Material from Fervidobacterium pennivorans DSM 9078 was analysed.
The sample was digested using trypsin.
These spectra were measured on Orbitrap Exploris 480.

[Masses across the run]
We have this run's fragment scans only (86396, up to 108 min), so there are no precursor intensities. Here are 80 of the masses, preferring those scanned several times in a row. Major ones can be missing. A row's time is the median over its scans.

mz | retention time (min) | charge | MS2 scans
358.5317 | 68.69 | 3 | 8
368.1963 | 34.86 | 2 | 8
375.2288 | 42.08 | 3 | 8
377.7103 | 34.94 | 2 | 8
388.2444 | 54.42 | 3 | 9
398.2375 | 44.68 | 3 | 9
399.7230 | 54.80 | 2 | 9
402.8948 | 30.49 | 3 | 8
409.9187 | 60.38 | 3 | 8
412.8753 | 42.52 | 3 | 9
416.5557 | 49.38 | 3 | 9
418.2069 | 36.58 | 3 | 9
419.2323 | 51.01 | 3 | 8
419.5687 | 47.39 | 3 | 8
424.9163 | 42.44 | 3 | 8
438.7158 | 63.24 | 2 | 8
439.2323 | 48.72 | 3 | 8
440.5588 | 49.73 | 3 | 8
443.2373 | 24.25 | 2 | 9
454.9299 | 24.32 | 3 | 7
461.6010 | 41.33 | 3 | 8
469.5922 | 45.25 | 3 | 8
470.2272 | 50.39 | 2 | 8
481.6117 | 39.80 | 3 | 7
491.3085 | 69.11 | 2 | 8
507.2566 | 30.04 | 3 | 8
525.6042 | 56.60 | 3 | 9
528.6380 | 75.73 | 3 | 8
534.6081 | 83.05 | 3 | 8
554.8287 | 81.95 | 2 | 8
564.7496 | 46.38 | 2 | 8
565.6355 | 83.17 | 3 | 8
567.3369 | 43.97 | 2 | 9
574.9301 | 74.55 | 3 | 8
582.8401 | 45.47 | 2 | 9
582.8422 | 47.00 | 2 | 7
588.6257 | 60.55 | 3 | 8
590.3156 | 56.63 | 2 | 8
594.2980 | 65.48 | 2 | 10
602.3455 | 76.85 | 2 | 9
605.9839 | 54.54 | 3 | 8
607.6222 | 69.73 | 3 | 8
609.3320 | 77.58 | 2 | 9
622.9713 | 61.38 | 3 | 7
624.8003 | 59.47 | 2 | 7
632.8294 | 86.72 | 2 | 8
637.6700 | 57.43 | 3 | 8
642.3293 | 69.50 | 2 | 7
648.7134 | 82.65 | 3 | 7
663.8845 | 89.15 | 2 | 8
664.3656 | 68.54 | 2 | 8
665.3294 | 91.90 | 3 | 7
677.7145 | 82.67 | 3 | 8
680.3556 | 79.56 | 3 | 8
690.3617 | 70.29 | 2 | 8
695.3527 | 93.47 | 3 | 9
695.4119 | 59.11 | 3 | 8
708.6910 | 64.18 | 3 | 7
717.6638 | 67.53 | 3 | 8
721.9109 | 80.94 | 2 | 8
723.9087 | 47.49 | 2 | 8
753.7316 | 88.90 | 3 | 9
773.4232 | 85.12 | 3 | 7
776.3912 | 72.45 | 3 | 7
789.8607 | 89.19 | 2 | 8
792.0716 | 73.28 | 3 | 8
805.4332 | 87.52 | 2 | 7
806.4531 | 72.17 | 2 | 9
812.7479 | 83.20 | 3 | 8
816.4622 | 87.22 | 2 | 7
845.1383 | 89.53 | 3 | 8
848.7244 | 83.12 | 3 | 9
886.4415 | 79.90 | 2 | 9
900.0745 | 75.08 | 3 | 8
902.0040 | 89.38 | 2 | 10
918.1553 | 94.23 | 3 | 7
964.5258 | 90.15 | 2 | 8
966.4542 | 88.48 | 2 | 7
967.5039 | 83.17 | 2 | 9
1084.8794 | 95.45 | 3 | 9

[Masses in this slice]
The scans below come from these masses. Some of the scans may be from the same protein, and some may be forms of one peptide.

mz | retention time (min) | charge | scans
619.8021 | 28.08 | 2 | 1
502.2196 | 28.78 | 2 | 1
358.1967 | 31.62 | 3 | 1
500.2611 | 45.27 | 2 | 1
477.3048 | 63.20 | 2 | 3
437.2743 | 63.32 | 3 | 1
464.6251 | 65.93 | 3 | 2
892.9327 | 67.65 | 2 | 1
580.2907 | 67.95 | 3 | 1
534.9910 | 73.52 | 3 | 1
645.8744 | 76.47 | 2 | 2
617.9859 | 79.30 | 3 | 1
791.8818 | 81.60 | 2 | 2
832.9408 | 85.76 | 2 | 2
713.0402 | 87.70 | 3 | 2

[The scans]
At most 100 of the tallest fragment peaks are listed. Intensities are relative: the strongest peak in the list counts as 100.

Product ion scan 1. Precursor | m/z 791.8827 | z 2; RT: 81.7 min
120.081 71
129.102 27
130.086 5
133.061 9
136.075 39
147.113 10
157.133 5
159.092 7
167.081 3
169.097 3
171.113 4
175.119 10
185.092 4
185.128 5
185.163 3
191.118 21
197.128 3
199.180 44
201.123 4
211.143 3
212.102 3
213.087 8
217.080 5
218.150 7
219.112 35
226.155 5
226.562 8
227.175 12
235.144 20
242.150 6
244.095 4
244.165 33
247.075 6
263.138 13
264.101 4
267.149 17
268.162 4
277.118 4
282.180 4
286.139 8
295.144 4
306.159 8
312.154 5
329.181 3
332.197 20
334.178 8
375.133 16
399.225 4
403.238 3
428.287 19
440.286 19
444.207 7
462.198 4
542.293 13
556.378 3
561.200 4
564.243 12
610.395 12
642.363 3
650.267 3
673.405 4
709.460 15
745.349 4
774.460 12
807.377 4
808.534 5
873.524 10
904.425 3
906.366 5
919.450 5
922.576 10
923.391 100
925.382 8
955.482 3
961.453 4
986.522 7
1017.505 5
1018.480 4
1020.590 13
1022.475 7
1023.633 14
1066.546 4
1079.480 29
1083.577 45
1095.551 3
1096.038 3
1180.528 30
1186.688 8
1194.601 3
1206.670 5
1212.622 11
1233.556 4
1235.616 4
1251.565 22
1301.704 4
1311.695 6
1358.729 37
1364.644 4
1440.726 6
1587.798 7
Match: AFLATGVPFDEEMR (0.99)
From: Adenosylcobinamide kinase (Ferpe_1701, H9UE15)
Annotated peaks:
- y7, 923.39
- immonium F, 120.08
- b2, 219.11
- y10, 1180.53
- y9, 1079.48
- y11, 1251.57
- a2, 191.12
- b3, 332.20
- y4, 564.24
- y1, 175.12
- y2, 306.16
- y7-NH3, 906.37
- y12, 1364.64
- y11-H2O, 1233.56
- y7++, 462.20
- int. ATGV, 329.18
- b7-H2O, 642.36
Probable second peptide in the scan: VYAAGLDVFEVEPPTDELRQK (3+), giving y1 147.11, b2 263.14, b3 334.18, y8 986.52, y9 1083.58, y10 1212.62, y11 1311.70, y12 1440.73, y13 1587.80

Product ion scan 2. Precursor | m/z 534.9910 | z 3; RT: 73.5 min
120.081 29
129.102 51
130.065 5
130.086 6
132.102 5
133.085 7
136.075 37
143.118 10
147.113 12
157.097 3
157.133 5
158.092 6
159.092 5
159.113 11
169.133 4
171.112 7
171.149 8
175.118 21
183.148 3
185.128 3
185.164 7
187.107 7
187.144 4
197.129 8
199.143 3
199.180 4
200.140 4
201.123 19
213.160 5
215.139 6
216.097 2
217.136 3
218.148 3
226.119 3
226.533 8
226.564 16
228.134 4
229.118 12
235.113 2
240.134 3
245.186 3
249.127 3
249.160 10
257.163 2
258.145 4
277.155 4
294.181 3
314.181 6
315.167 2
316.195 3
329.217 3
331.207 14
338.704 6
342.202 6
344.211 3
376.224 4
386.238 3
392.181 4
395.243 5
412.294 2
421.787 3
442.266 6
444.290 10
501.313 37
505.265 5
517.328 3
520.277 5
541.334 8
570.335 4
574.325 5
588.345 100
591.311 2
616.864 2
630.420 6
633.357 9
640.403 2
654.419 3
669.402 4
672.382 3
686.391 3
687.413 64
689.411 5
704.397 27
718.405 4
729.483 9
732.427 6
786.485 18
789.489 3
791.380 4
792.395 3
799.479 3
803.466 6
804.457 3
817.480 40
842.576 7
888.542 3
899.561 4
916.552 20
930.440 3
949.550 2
Match: LAKEVYLVVSGIGVR (0.99)
From: Adenosylcobinamide kinase (Ferpe_1701, H9UE15)
Annotated peaks:
- y6, 588.35
- y7, 687.41
- int. GV-CO, 129.10
- b7, 817.48
- y5, 501.31
- immonium Y, 136.08
- b6, 704.40
- y1, 175.12
- b8, 916.55
- int. EV-CO, 201.12
- y8, 786.49
- y3, 331.21
- int. EV, 229.12
- int. VS-CO, 159.11
- y4, 444.29
- int. GI-CO, 143.12
- int. YL-CO, 249.16
- b5, 541.33
- int. VV-CO, 171.15
- int. GI, 171.11
- int. VS, 187.11
- int. LV-CO, 185.16
- b4, 442.27
- y1-NH3, 158.09
- y3-NH3, 314.18
- int. EVYL, 505.27
- a2, 157.13
- int. LV, 213.16
- int. KEVY, 520.28
- y9, 899.56
- int. YL, 277.16
- y7-H2O, 669.40
- int. KE, 258.15
- int. GIG, 228.13
- y6-H2O, 570.34
- int. EVY, 392.18
- int. AK, 200.14
- int. VYL, 376.22
- int. GV, 157.10
- b7-H2O, 799.48
- int. VV, 199.14
- int. KE-H2O, 240.13
- y7++, 344.21
- b2, 185.13
- a7, 789.49
- b6-H2O, 686.39
- y2-NH3, 257.16
- int. SGIG, 315.17

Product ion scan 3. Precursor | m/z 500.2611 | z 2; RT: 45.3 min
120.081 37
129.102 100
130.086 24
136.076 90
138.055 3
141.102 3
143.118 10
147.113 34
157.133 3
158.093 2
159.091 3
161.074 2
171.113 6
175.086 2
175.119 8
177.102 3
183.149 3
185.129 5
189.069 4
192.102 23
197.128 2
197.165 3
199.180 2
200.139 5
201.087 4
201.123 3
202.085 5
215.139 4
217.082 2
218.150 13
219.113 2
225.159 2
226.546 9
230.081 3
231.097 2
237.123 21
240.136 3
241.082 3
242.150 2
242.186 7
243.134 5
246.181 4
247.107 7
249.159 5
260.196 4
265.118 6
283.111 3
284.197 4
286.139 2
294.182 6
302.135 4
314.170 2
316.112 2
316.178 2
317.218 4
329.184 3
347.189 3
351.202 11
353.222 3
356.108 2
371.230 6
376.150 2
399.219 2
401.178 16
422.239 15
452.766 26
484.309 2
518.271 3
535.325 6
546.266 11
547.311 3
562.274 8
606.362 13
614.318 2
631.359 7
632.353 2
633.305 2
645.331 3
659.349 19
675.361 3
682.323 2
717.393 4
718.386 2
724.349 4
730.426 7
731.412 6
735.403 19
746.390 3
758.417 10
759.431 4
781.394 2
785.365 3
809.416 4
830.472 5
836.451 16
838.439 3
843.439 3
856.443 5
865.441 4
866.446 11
Match: YTEAIAGFK (0.99)
From: Domain HDIG-containing protein (Ferpe_0896, H9UBW5)
Annotated peaks:
- y1-H2O, 129.10
- immonium Y, 136.08
- immonium F, 120.08
- y1, 147.11
- y1-NH3, 130.09
- a2, 237.12
- y7, 735.40
- y8, 836.45
- y4, 422.24
- y6, 606.36
- y3, 351.20
- b2-H2O, 247.11
- b2, 265.12
- y5, 535.33
- y2, 294.18
- y7-H2O, 717.39
- int. TEA, 302.14
- int. EAI, 314.17
- int. IAG, 242.15
- b3-H2O, 376.15

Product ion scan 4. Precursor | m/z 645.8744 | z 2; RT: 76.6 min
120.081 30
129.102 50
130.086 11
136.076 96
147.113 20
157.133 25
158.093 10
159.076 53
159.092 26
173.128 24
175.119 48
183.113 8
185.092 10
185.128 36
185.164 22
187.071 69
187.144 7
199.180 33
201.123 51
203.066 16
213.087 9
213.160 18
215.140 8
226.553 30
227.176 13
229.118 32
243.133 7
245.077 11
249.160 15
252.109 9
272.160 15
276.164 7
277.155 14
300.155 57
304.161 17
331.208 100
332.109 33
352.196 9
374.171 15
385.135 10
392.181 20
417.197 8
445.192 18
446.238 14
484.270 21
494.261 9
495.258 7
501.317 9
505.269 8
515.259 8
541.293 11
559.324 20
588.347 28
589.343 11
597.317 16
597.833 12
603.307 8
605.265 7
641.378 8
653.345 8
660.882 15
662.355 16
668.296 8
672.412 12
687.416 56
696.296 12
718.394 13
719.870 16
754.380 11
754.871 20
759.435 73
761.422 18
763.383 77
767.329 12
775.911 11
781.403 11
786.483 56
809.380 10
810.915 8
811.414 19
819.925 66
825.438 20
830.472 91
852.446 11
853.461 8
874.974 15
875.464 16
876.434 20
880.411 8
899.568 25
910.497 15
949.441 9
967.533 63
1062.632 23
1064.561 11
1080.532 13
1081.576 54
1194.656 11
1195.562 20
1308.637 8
Relative to scan 2, the neutral mass is about 312.22 Da lighter. Shared peaks include scan 2's y1, y3, y5, y6, y7, y8 and y9. Moved by the same mass: scan 2's b5 to 229.12 (b2 here), b6 to 392.18 (b3 here), b7 to 505.27 (b4 here).
Match: EVYLVVSGIGVR (0.99)
From: Adenosylcobinamide kinase (Ferpe_1701, H9UE15)
Annotated peaks:
- y3, 331.21
- immonium Y, 136.08
- y7, 687.42
- y8, 786.48
- a2, 201.12
- y1, 175.12
- b2, 229.12
- y6, 588.35
- y9, 899.57
- y10, 1062.63
- b3, 392.18
- b3-H2O, 374.17
- y1-NH3, 158.09
- y5, 501.32
- b4, 505.27

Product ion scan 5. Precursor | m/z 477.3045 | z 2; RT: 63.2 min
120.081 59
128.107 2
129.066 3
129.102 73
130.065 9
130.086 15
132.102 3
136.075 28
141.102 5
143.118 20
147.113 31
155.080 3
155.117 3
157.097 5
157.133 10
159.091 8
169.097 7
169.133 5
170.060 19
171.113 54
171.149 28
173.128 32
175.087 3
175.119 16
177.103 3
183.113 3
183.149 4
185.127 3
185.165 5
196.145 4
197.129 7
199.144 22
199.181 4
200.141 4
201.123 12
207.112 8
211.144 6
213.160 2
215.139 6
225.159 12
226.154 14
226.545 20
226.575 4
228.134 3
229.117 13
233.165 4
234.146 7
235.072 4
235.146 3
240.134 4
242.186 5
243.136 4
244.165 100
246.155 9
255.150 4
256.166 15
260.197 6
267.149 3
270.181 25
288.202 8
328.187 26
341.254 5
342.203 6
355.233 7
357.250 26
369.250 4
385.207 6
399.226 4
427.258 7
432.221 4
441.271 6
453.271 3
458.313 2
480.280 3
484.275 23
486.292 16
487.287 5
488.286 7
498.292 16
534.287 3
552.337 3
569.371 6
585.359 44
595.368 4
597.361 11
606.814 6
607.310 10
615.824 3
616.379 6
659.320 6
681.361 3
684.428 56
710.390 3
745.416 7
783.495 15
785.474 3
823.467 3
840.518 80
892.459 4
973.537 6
Match: IGVVVELPK (0.99)
From: Domain HDIG-containing protein (Ferpe_0896, H9UBW5)
Annotated peaks:
- y2, 244.17
- y8, 840.52
- y1-H2O, 129.10
- y6, 684.43
- b2, 171.11
- y5, 585.36
- y1, 147.11
- int. VV-CO, 171.15
- int. VVE, 328.19
- y3, 357.25
- b3, 270.18
- int. VV, 199.14
- a2, 143.12
- y4, 486.29
- y1-NH3, 130.09
- y7, 783.50
- int. GVV, 256.17
- y2-H2O, 226.15
- int. VE, 229.12
- int. VE-CO, 201.12
- b6, 597.36
- int. GVVV, 355.23
- int. VVEL, 441.27
- int. VEL, 342.20
- int. LP, 211.14
- a3, 242.19
- int. GV, 157.10
- a4, 341.25
- b4, 369.25
- int. LP-CO, 183.15

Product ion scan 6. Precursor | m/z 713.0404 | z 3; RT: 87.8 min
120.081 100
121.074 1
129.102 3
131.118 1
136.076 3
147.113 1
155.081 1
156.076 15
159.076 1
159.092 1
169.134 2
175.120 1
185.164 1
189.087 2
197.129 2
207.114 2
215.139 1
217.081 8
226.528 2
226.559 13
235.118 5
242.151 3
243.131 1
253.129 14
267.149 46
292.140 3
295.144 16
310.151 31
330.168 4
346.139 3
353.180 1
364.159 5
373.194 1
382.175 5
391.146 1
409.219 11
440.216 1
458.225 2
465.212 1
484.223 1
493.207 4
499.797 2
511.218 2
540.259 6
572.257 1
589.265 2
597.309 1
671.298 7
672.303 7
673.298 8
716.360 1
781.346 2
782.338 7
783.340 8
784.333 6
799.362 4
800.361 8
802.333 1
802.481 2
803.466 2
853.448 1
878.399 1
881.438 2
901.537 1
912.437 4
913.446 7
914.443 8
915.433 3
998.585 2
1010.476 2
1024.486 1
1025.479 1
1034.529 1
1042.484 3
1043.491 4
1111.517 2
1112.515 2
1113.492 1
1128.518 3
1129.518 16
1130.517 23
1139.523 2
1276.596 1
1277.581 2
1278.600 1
Match: KELFDTFEEPVNVTEVLK (0.65)
From: Adenosylcobinamide kinase (Ferpe_1701, H9UE15), if the peptide is right
Annotated peaks:
- immonium F, 120.08
- int. VTE, 330.17
- y1-H2O, 129.10
- y9, 998.59
- int. FDTF, 511.22
- b9, 1139.52
- b8, 1010.48
- y9++, 499.80
- b7, 881.44
- y8, 901.54
- y1, 147.11
- int. EPVN, 440.22
- b6-H2O, 716.36
- a7, 853.45

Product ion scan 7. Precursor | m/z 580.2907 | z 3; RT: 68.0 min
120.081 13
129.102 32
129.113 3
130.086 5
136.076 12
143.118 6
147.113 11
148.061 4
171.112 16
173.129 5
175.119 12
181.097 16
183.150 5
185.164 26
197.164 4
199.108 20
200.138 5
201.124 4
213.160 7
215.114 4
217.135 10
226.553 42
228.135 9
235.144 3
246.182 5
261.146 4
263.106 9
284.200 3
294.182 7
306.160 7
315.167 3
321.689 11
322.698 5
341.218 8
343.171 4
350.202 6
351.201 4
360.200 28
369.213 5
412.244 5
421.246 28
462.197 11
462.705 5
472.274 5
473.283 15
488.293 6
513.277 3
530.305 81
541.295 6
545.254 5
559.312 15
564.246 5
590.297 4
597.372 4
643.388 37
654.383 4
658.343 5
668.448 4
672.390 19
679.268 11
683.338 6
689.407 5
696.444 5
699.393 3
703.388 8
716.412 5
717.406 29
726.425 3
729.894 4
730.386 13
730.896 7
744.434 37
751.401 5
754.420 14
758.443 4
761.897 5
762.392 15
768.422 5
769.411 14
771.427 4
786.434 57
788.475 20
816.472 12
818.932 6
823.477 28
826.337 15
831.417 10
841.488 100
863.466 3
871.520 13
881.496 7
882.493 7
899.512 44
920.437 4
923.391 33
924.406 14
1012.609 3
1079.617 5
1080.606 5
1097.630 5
Relative to scan 1, this peptide measures about 156.10 Da heavier. Shared peaks include scan 1's y1, y2, y4, y7 and y7++. Moved by the same mass: scan 1's b3 to 488.29 (b4 here).
Match: RAFLATGVPFDEEMR (0.90)
From: Adenosylcobinamide kinase (Ferpe_1701, H9UE15)
Annotated peaks:
- y7, 923.39
- b7, 717.41
- a8, 788.48
- y6, 826.34
- immonium F, 120.08
- y1, 175.12
- b8, 816.47
- b6-H2O++, 321.69
- y7++, 462.20
- y5, 679.27
- y2, 306.16
- b7-H2O++, 350.20
- b4, 488.29
- a7, 689.41
- y4, 564.25
- a1, 129.11
- b7-H2O, 699.39
Probable second peptide in the scan: KITESINIPTIGIGAGR (3+), giving y4 360.20, b4 472.27, y5 473.28, y6 530.31, y7 643.39, b6 672.39, y8 744.43, b7 786.43, y9 841.49, b8 899.51

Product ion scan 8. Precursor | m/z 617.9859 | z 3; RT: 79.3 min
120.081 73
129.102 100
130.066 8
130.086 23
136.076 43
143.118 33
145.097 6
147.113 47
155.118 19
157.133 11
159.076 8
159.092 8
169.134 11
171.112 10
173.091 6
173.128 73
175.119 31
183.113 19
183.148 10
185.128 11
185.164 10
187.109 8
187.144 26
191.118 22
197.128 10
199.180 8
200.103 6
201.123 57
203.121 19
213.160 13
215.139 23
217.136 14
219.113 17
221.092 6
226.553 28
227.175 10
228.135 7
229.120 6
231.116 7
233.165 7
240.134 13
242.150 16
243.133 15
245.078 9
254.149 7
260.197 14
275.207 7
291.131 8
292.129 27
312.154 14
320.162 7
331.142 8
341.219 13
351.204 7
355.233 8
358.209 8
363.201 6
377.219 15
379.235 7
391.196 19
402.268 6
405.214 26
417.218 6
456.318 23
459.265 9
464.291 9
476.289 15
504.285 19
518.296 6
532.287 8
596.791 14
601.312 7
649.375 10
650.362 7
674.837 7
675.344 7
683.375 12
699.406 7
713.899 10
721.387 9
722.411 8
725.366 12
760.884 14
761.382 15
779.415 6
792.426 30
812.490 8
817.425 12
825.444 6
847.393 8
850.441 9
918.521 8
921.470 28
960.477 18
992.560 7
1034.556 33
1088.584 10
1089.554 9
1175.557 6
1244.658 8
Against scan 1, the neutral mass is about 269.19 Da heavier. Shared peaks include that scan's b2 and y1. Shifted by that mass, divided by the ion's charge: scan 1's y7++ to 596.79 (y9++ here).
Match: AFLATGVPFDEEMRLR (0.90)
From: Adenosylcobinamide kinase (Ferpe_1701, H9UE15)
Annotated peaks:
- immonium F, 120.08
- y1, 175.12
- a2, 191.12
- b5, 504.29
- b2, 219.11
- y13++ isotope, 761.38
- a5, 476.29
- y9++, 596.79
- y13++, 760.88
- y12++, 725.37
- y14++, 817.43
- y11++ isotope, 675.34
- y11++, 674.84
- y9-NH3, 1175.56
- y6++, 417.22
Probable second peptide in the scan: TVLEAAADLGFK (2+), giving y1 147.11, b2 201.12, y3 351.20, y7 721.39, y8 792.43, y9 921.47, y10 1034.56

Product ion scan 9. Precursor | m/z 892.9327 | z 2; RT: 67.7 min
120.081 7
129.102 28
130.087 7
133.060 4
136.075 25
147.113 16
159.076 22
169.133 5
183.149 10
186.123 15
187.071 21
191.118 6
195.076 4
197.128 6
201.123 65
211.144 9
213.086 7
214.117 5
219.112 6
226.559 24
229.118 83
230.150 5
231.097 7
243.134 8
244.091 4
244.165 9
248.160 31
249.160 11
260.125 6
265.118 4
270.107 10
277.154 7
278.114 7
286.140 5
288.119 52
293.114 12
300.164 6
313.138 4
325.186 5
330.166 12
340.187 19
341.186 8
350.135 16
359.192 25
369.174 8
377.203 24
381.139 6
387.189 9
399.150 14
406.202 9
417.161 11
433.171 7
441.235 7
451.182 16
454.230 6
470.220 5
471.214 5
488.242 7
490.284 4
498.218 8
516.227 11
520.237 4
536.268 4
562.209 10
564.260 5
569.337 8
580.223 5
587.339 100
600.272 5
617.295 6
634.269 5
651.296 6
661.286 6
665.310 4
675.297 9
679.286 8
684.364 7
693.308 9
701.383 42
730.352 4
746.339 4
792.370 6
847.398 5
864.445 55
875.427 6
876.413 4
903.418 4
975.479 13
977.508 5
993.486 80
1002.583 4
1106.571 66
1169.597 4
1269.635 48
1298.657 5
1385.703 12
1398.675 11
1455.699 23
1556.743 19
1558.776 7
Match: VETGEYLEYNPIETK (0.99)
From: Domain HDIG-containing protein (Ferpe_0896, H9UBW5)
Annotated peaks:
- y5, 587.34
- b2, 229.12
- y8, 993.49
- y9, 1106.57
- a2, 201.12
- y7, 864.45
- int. ETG, 288.12
- y10, 1269.64
- y6, 701.38
- y2, 248.16
- y1-H2O, 129.10
- y3-H2O, 359.19
- immonium Y, 136.08
- y3, 377.20
- y12, 1455.70
- int. TG, 159.08
- int. GE, 187.07
- int. PIE, 340.19
- y13, 1556.74
- int. GEY, 350.14
- int. TGEY, 451.18
- y1, 147.11
- y8-H2O, 975.48
- int. EY, 293.11
- b3, 330.17
- b5, 516.23
- int. ETGE, 417.16
- int. YL-CO, 249.16
- y11, 1398.68
- int. ETG-H2O, 270.11
- int. PI-CO, 183.15
- int. PI, 211.14
- b4, 387.19
- int. LE, 243.13
- b6, 679.29
- b5-H2O, 498.22
- b4-H2O, 369.17
- int. ET-H2O, 213.09
- int. YN, 278.11
- int. YL, 277.15
- y8-H2O++, 488.24
- int. ET, 231.10
- int. PIET, 441.24
- y1-NH3, 130.09
- int. NPIE, 454.23
- b6-H2O, 661.29
- b7, 792.37
- a6, 651.30
- int. NPI, 325.19
- y2-H2O, 230.15
- int. EY-CO, 265.12
- int. LEYN, 520.24
- y4, 490.28

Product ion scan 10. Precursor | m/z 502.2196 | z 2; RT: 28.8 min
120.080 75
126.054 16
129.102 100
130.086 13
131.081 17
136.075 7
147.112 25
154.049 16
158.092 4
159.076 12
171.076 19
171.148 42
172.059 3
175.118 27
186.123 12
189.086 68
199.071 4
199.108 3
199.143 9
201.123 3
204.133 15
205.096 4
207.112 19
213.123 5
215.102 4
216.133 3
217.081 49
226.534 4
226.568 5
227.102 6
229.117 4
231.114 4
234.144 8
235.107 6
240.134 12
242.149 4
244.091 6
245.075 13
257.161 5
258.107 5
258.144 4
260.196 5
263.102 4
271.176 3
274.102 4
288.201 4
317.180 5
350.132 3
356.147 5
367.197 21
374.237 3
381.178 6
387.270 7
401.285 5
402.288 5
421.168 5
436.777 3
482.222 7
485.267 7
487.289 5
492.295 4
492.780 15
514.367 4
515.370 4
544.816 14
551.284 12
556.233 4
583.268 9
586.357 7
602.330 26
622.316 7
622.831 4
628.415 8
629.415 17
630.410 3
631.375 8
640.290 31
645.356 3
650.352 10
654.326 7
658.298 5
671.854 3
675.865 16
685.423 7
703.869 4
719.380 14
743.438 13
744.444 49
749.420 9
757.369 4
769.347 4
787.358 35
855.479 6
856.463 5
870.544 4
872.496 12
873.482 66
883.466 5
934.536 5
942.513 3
Match: none found
A peptide near this m/z would explain some peaks: VVDEEGKVVGIM(+15.99)SK (3+), giving y1 147.11, b2 199.14, y2 234.14, y3 381.18, y5 551.28, y6 650.35, y7 749.42, b7 757.37, y9 934.54

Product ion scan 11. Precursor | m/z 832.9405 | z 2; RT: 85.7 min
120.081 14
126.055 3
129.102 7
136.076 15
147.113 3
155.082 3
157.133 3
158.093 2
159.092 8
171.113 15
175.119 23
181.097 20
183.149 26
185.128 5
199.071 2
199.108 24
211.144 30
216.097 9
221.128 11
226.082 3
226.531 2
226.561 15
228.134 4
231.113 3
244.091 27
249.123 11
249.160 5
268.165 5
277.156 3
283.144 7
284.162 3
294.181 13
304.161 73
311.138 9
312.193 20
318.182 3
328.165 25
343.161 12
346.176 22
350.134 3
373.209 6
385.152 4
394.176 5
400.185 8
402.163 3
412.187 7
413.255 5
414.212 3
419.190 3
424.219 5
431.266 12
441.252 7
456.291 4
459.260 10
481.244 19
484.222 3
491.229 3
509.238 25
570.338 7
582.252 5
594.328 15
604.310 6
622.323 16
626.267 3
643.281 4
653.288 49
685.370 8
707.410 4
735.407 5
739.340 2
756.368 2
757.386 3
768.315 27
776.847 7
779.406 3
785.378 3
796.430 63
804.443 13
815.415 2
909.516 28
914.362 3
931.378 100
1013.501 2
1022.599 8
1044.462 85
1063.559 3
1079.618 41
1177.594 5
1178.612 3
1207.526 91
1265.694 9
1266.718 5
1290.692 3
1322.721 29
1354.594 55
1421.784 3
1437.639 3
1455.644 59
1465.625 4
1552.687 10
Match: NEVGWGIIPENPIAR (0.99)
From: Adenosylcobinamide kinase (Ferpe_1701, H9UE15)
Annotated peaks:
- y7, 796.43
- y10, 1079.62
- y12, 1322.72
- y8, 909.52
- b2, 244.09
- y1, 175.12
- int. PENPIA, 622.32
- b3, 343.16
- y11, 1265.69
- a2, 216.10
- b4, 400.19
- immonium W, 159.09
- y9, 1022.60
- y5, 570.34
- y4, 456.29
- b6, 643.28
- b2-H2O, 226.08
- y13, 1421.78
- int. GWGI, 414.21
- y7-NH3, 779.41
- y1-NH3, 158.09
- b7, 756.37
- b7-NH3, 739.34

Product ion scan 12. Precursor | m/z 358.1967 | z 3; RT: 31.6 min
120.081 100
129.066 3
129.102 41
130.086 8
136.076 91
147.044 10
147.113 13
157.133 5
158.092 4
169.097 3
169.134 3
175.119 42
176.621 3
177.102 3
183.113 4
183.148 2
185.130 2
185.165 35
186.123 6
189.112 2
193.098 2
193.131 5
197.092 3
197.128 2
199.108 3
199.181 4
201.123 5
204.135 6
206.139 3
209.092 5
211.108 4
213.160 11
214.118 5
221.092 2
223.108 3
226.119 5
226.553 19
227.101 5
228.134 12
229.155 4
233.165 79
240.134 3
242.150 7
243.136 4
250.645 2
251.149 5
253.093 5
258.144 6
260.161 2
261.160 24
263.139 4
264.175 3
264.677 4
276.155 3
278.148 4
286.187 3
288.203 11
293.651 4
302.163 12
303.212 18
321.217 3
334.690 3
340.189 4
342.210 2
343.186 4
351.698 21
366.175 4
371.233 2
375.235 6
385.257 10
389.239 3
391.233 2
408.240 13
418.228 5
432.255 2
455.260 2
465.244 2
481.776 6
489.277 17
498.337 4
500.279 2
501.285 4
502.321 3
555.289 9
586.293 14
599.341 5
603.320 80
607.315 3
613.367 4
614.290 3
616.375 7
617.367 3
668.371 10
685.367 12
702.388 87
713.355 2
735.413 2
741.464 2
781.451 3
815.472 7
Match: YGAILHDVGK (0.99)
From: Domain HDIG-containing protein (Ferpe_0896, H9UBW5)
Annotated peaks:
- immonium Y, 136.08
- y1-H2O, 129.10
- y1, 147.11
- y6, 668.37
- y5, 555.29
- y1-NH3, 130.09
- y2, 204.14
- y2-H2O, 186.12
- y4, 418.23
- y5++, 278.15
- y6++, 334.69
- y7, 781.45
- b2, 221.09
- a2, 193.10
- y9++, 455.26
- y7++, 391.23

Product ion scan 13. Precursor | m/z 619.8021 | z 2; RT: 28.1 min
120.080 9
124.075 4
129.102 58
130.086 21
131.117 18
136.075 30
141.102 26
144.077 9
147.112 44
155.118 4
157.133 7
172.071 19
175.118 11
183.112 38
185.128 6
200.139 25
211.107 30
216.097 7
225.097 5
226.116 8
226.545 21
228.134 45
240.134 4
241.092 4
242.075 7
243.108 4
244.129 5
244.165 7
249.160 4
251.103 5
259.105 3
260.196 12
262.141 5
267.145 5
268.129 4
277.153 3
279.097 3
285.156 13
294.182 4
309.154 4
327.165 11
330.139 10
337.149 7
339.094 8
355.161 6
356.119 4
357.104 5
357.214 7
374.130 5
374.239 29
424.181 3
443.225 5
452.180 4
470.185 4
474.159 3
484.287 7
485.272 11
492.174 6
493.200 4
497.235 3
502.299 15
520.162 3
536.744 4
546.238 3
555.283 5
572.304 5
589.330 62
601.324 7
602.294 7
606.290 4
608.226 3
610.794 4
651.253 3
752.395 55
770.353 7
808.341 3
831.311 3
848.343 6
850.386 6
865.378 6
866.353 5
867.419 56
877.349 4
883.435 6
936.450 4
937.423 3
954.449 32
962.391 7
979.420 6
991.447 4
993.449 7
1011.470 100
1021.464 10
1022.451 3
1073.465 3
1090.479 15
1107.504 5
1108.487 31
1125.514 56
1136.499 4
Match: INGSDYSQNLK (0.99)
From: Domain HDIG-containing protein (Ferpe_0896, H9UBW5)
Annotated peaks:
- y9, 1011.47
- y5, 589.33
- y1-H2O, 129.10
- y10, 1125.51
- y7, 867.42
- y6, 752.40
- b2, 228.13
- y1, 147.11
- y8, 954.45
- y10-NH3, 1108.49
- immonium Y, 136.08
- b2-NH3, 211.11
- y3, 374.24
- a2, 200.14
- y1-NH3, 130.09
- int. NG, 172.07
- y4, 502.30
- b3, 285.16
- y2, 260.20
- y4-NH3, 485.27
- int. SQN, 330.14
- int. NG-CO, 144.08
- y3-NH3, 357.21
- b9-NH3, 962.39
- int. SQ, 216.10
- y4-H2O, 484.29
- b8-NH3, 848.34
- y7-NH3, 850.39
- b4-NH3, 355.16
- b9, 979.42
- int. SQNL, 443.23
- b3-H2O, 267.15
- y10-H2O, 1107.50
- int. NGSD, 374.13
- int. YS, 251.10
- y5-NH3, 572.30
- precursor-H2O++, 610.79
- b3-NH3, 268.13
- int. QN, 243.11
- y8-H2O, 936.45
- b5-NH3, 470.19
- int. YSQN, 493.20
- int. NGS-H2O, 241.09
- y9-H2O++, 497.24
- int. NGS, 259.11
- int. DY, 279.10
- y8-NH3, 937.42

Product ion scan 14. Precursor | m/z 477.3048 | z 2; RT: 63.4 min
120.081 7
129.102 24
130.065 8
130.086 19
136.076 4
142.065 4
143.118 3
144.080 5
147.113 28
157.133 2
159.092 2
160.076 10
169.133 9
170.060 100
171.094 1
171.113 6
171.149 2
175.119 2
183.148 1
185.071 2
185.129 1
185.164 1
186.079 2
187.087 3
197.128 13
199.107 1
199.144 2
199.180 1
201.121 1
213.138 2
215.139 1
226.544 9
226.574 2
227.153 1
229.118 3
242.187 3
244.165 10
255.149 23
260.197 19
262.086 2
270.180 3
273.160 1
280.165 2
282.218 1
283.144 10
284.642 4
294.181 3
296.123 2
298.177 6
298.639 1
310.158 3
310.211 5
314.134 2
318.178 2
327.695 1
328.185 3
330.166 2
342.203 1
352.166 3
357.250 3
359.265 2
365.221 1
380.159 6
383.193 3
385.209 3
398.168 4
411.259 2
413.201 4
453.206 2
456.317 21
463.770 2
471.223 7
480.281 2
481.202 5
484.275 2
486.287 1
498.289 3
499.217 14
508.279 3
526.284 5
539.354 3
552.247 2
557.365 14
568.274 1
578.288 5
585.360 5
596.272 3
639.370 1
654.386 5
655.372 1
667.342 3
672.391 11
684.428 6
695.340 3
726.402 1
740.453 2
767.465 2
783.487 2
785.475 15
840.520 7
Same precursor as scan 5 and at about the same time. Recurring here: that scan's b3, y1, y2, y3, y4, y5, y6 and y8.
Match: IGVVVELPK (0.99)
From: Domain HDIG-containing protein (Ferpe_0896, H9UBW5)
Annotated peaks:
- y1, 147.11
- y1-H2O, 129.10
- y1-NH3, 130.09
- y2, 244.17
- y8, 840.52
- y6, 684.43
- b2, 171.11
- y5, 585.36
- a3, 242.19
- b3, 270.18
- y3, 357.25
- a2, 143.12
- y4, 486.29

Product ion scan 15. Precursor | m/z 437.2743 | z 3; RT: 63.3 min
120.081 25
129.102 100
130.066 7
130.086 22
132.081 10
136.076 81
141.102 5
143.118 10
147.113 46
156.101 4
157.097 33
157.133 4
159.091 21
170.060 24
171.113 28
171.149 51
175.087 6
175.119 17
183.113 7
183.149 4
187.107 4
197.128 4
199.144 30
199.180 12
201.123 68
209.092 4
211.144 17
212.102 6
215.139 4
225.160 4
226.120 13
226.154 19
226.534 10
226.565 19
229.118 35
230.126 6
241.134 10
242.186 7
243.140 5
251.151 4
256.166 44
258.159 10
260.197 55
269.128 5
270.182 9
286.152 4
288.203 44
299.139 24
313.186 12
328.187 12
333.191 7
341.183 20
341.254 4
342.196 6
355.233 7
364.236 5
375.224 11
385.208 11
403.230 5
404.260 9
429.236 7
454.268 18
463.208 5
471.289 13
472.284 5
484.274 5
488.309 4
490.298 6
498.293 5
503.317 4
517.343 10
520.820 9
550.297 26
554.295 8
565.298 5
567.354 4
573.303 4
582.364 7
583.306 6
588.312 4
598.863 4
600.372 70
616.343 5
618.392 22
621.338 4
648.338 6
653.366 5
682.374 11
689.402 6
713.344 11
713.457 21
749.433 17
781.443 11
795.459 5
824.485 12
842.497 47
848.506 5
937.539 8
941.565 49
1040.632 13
Against scan 14, this peptide measures about 356.21 Da heavier. Recurring here: scan 14's b2, b3 and y1. Moved by the same mass: that scan's y2 to 600.37 (y5 here), y3 to 713.46 (y6 here), y4 to 842.50 (y7 here), y5 to 941.57 (y8 here), y6 to 1040.63 (y9 here).
Match: IGVVVELPKDLK (0.99)
From: Domain HDIG-containing protein (Ferpe_0896, H9UBW5)
Annotated peaks:
- y1-H2O, 129.10
- y5, 600.37
- y2, 260.20
- y8, 941.57
- y7, 842.50
- y1, 147.11
- int. GVV, 256.17
- b2, 171.11
- y1-NH3, 130.09
- y6, 713.46
- int. PKD, 341.18
- int. LPKD, 454.27
- y9, 1040.63
- y8++, 471.29
- int. VVE, 328.19
- y7-H2O, 824.49
- y3, 375.22
- a2, 143.12
- y9++, 520.82
- b3, 270.18
- b11++, 582.36
- a3, 242.19
- int. GVVV, 355.23
- y4, 503.32
- y11++, 598.86

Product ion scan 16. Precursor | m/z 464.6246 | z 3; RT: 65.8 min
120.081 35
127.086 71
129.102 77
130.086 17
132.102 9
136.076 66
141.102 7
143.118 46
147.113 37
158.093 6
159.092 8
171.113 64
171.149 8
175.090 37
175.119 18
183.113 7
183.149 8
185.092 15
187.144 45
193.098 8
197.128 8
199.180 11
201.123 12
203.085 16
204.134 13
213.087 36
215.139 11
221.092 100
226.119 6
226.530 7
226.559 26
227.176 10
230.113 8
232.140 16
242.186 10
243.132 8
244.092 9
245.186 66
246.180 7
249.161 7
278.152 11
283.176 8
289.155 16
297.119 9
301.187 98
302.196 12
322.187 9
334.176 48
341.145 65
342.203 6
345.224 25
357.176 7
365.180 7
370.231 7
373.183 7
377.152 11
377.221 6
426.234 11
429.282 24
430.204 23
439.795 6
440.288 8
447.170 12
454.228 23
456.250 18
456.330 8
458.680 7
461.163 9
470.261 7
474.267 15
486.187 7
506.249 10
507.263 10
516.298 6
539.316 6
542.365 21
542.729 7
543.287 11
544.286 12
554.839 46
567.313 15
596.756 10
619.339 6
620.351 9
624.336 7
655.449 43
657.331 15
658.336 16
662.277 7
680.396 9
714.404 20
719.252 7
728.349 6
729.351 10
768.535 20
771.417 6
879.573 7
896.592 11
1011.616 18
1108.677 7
Match: IGIPDQILLKPGK (0.99)
From: Domain HDIG-containing protein (Ferpe_0896, H9UBW5)
Annotated peaks:
- y3, 301.19
- y1-H2O, 129.10
- int. PDQ, 341.15
- b2, 171.11
- a2, 143.12
- y10++, 554.84
- y6, 655.45
- y1, 147.11
- y4, 429.28
- int. IPDQ, 454.23
- y5, 542.37
- y7, 768.54
- y9, 1011.62
- y1-NH3, 130.09
- int. PDQIL, 567.31
- y2, 204.13
- y8, 896.59
- int. PDQILL, 680.40
- y8-NH3++, 440.29
- y3-H2O, 283.18
- y8-NH3, 879.57
- y10+++, 370.23
- y10, 1108.68
- int. DQI, 357.18
- b6, 624.34
- int. DQIL, 470.26
Probable second peptide in the scan: RTDGLNLIEVMK (3+), giving y2 278.15, b3 373.18, y3 377.22, b4 430.20, b5 543.29, b6 657.33

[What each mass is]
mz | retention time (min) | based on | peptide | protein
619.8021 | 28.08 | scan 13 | INGSDYSQNLK | Domain HDIG-containing protein (H9UBW5)
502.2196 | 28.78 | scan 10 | no label | -
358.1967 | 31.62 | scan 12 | YGAILHDVGK | Domain HDIG-containing protein (H9UBW5)
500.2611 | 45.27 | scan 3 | YTEAIAGFK | Domain HDIG-containing protein (H9UBW5)
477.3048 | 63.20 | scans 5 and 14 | IGVVVELPK | Domain HDIG-containing protein (H9UBW5)
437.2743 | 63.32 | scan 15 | IGVVVELPKDLK | Domain HDIG-containing protein (H9UBW5)
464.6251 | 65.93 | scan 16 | IGIPDQILLKPGK | Domain HDIG-containing protein (H9UBW5)
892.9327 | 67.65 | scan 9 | VETGEYLEYNPIETK | Domain HDIG-containing protein (H9UBW5)
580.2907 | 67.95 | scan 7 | RAFLATGVPFDEEMR | Adenosylcobinamide kinase (H9UE15)
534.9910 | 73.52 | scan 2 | LAKEVYLVVSGIGVR | Adenosylcobinamide kinase (H9UE15)
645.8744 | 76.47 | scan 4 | EVYLVVSGIGVR | Adenosylcobinamide kinase (H9UE15)
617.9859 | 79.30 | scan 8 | AFLATGVPFDEEMRLR | Adenosylcobinamide kinase (H9UE15)
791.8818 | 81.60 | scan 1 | AFLATGVPFDEEMR | Adenosylcobinamide kinase (H9UE15)
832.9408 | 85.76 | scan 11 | NEVGWGIIPENPIAR | Adenosylcobinamide kinase (H9UE15)
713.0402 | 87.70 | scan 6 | KELFDTFEEPVNVTEVLK (uncertain) | Adenosylcobinamide kinase (H9UE15), if the peptide is right

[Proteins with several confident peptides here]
- Scans 1, 2, 4, 7, 8 and 11: 6 peptides of Adenosylcobinamide kinase (Ferpe_1701, H9UE15). These scans cover residues 26-42, 119-133 and 149-163 of its 165 residues. Scan 6 may belong here too.
- Scans 3, 5, 9, 12, 13, 14, 15 and 16: 7 peptides of Domain HDIG-containing protein (Ferpe_0896, H9UBW5). These scans cover residues 53-75, 224-238, 256-264 and 337-359 of its 496 residues.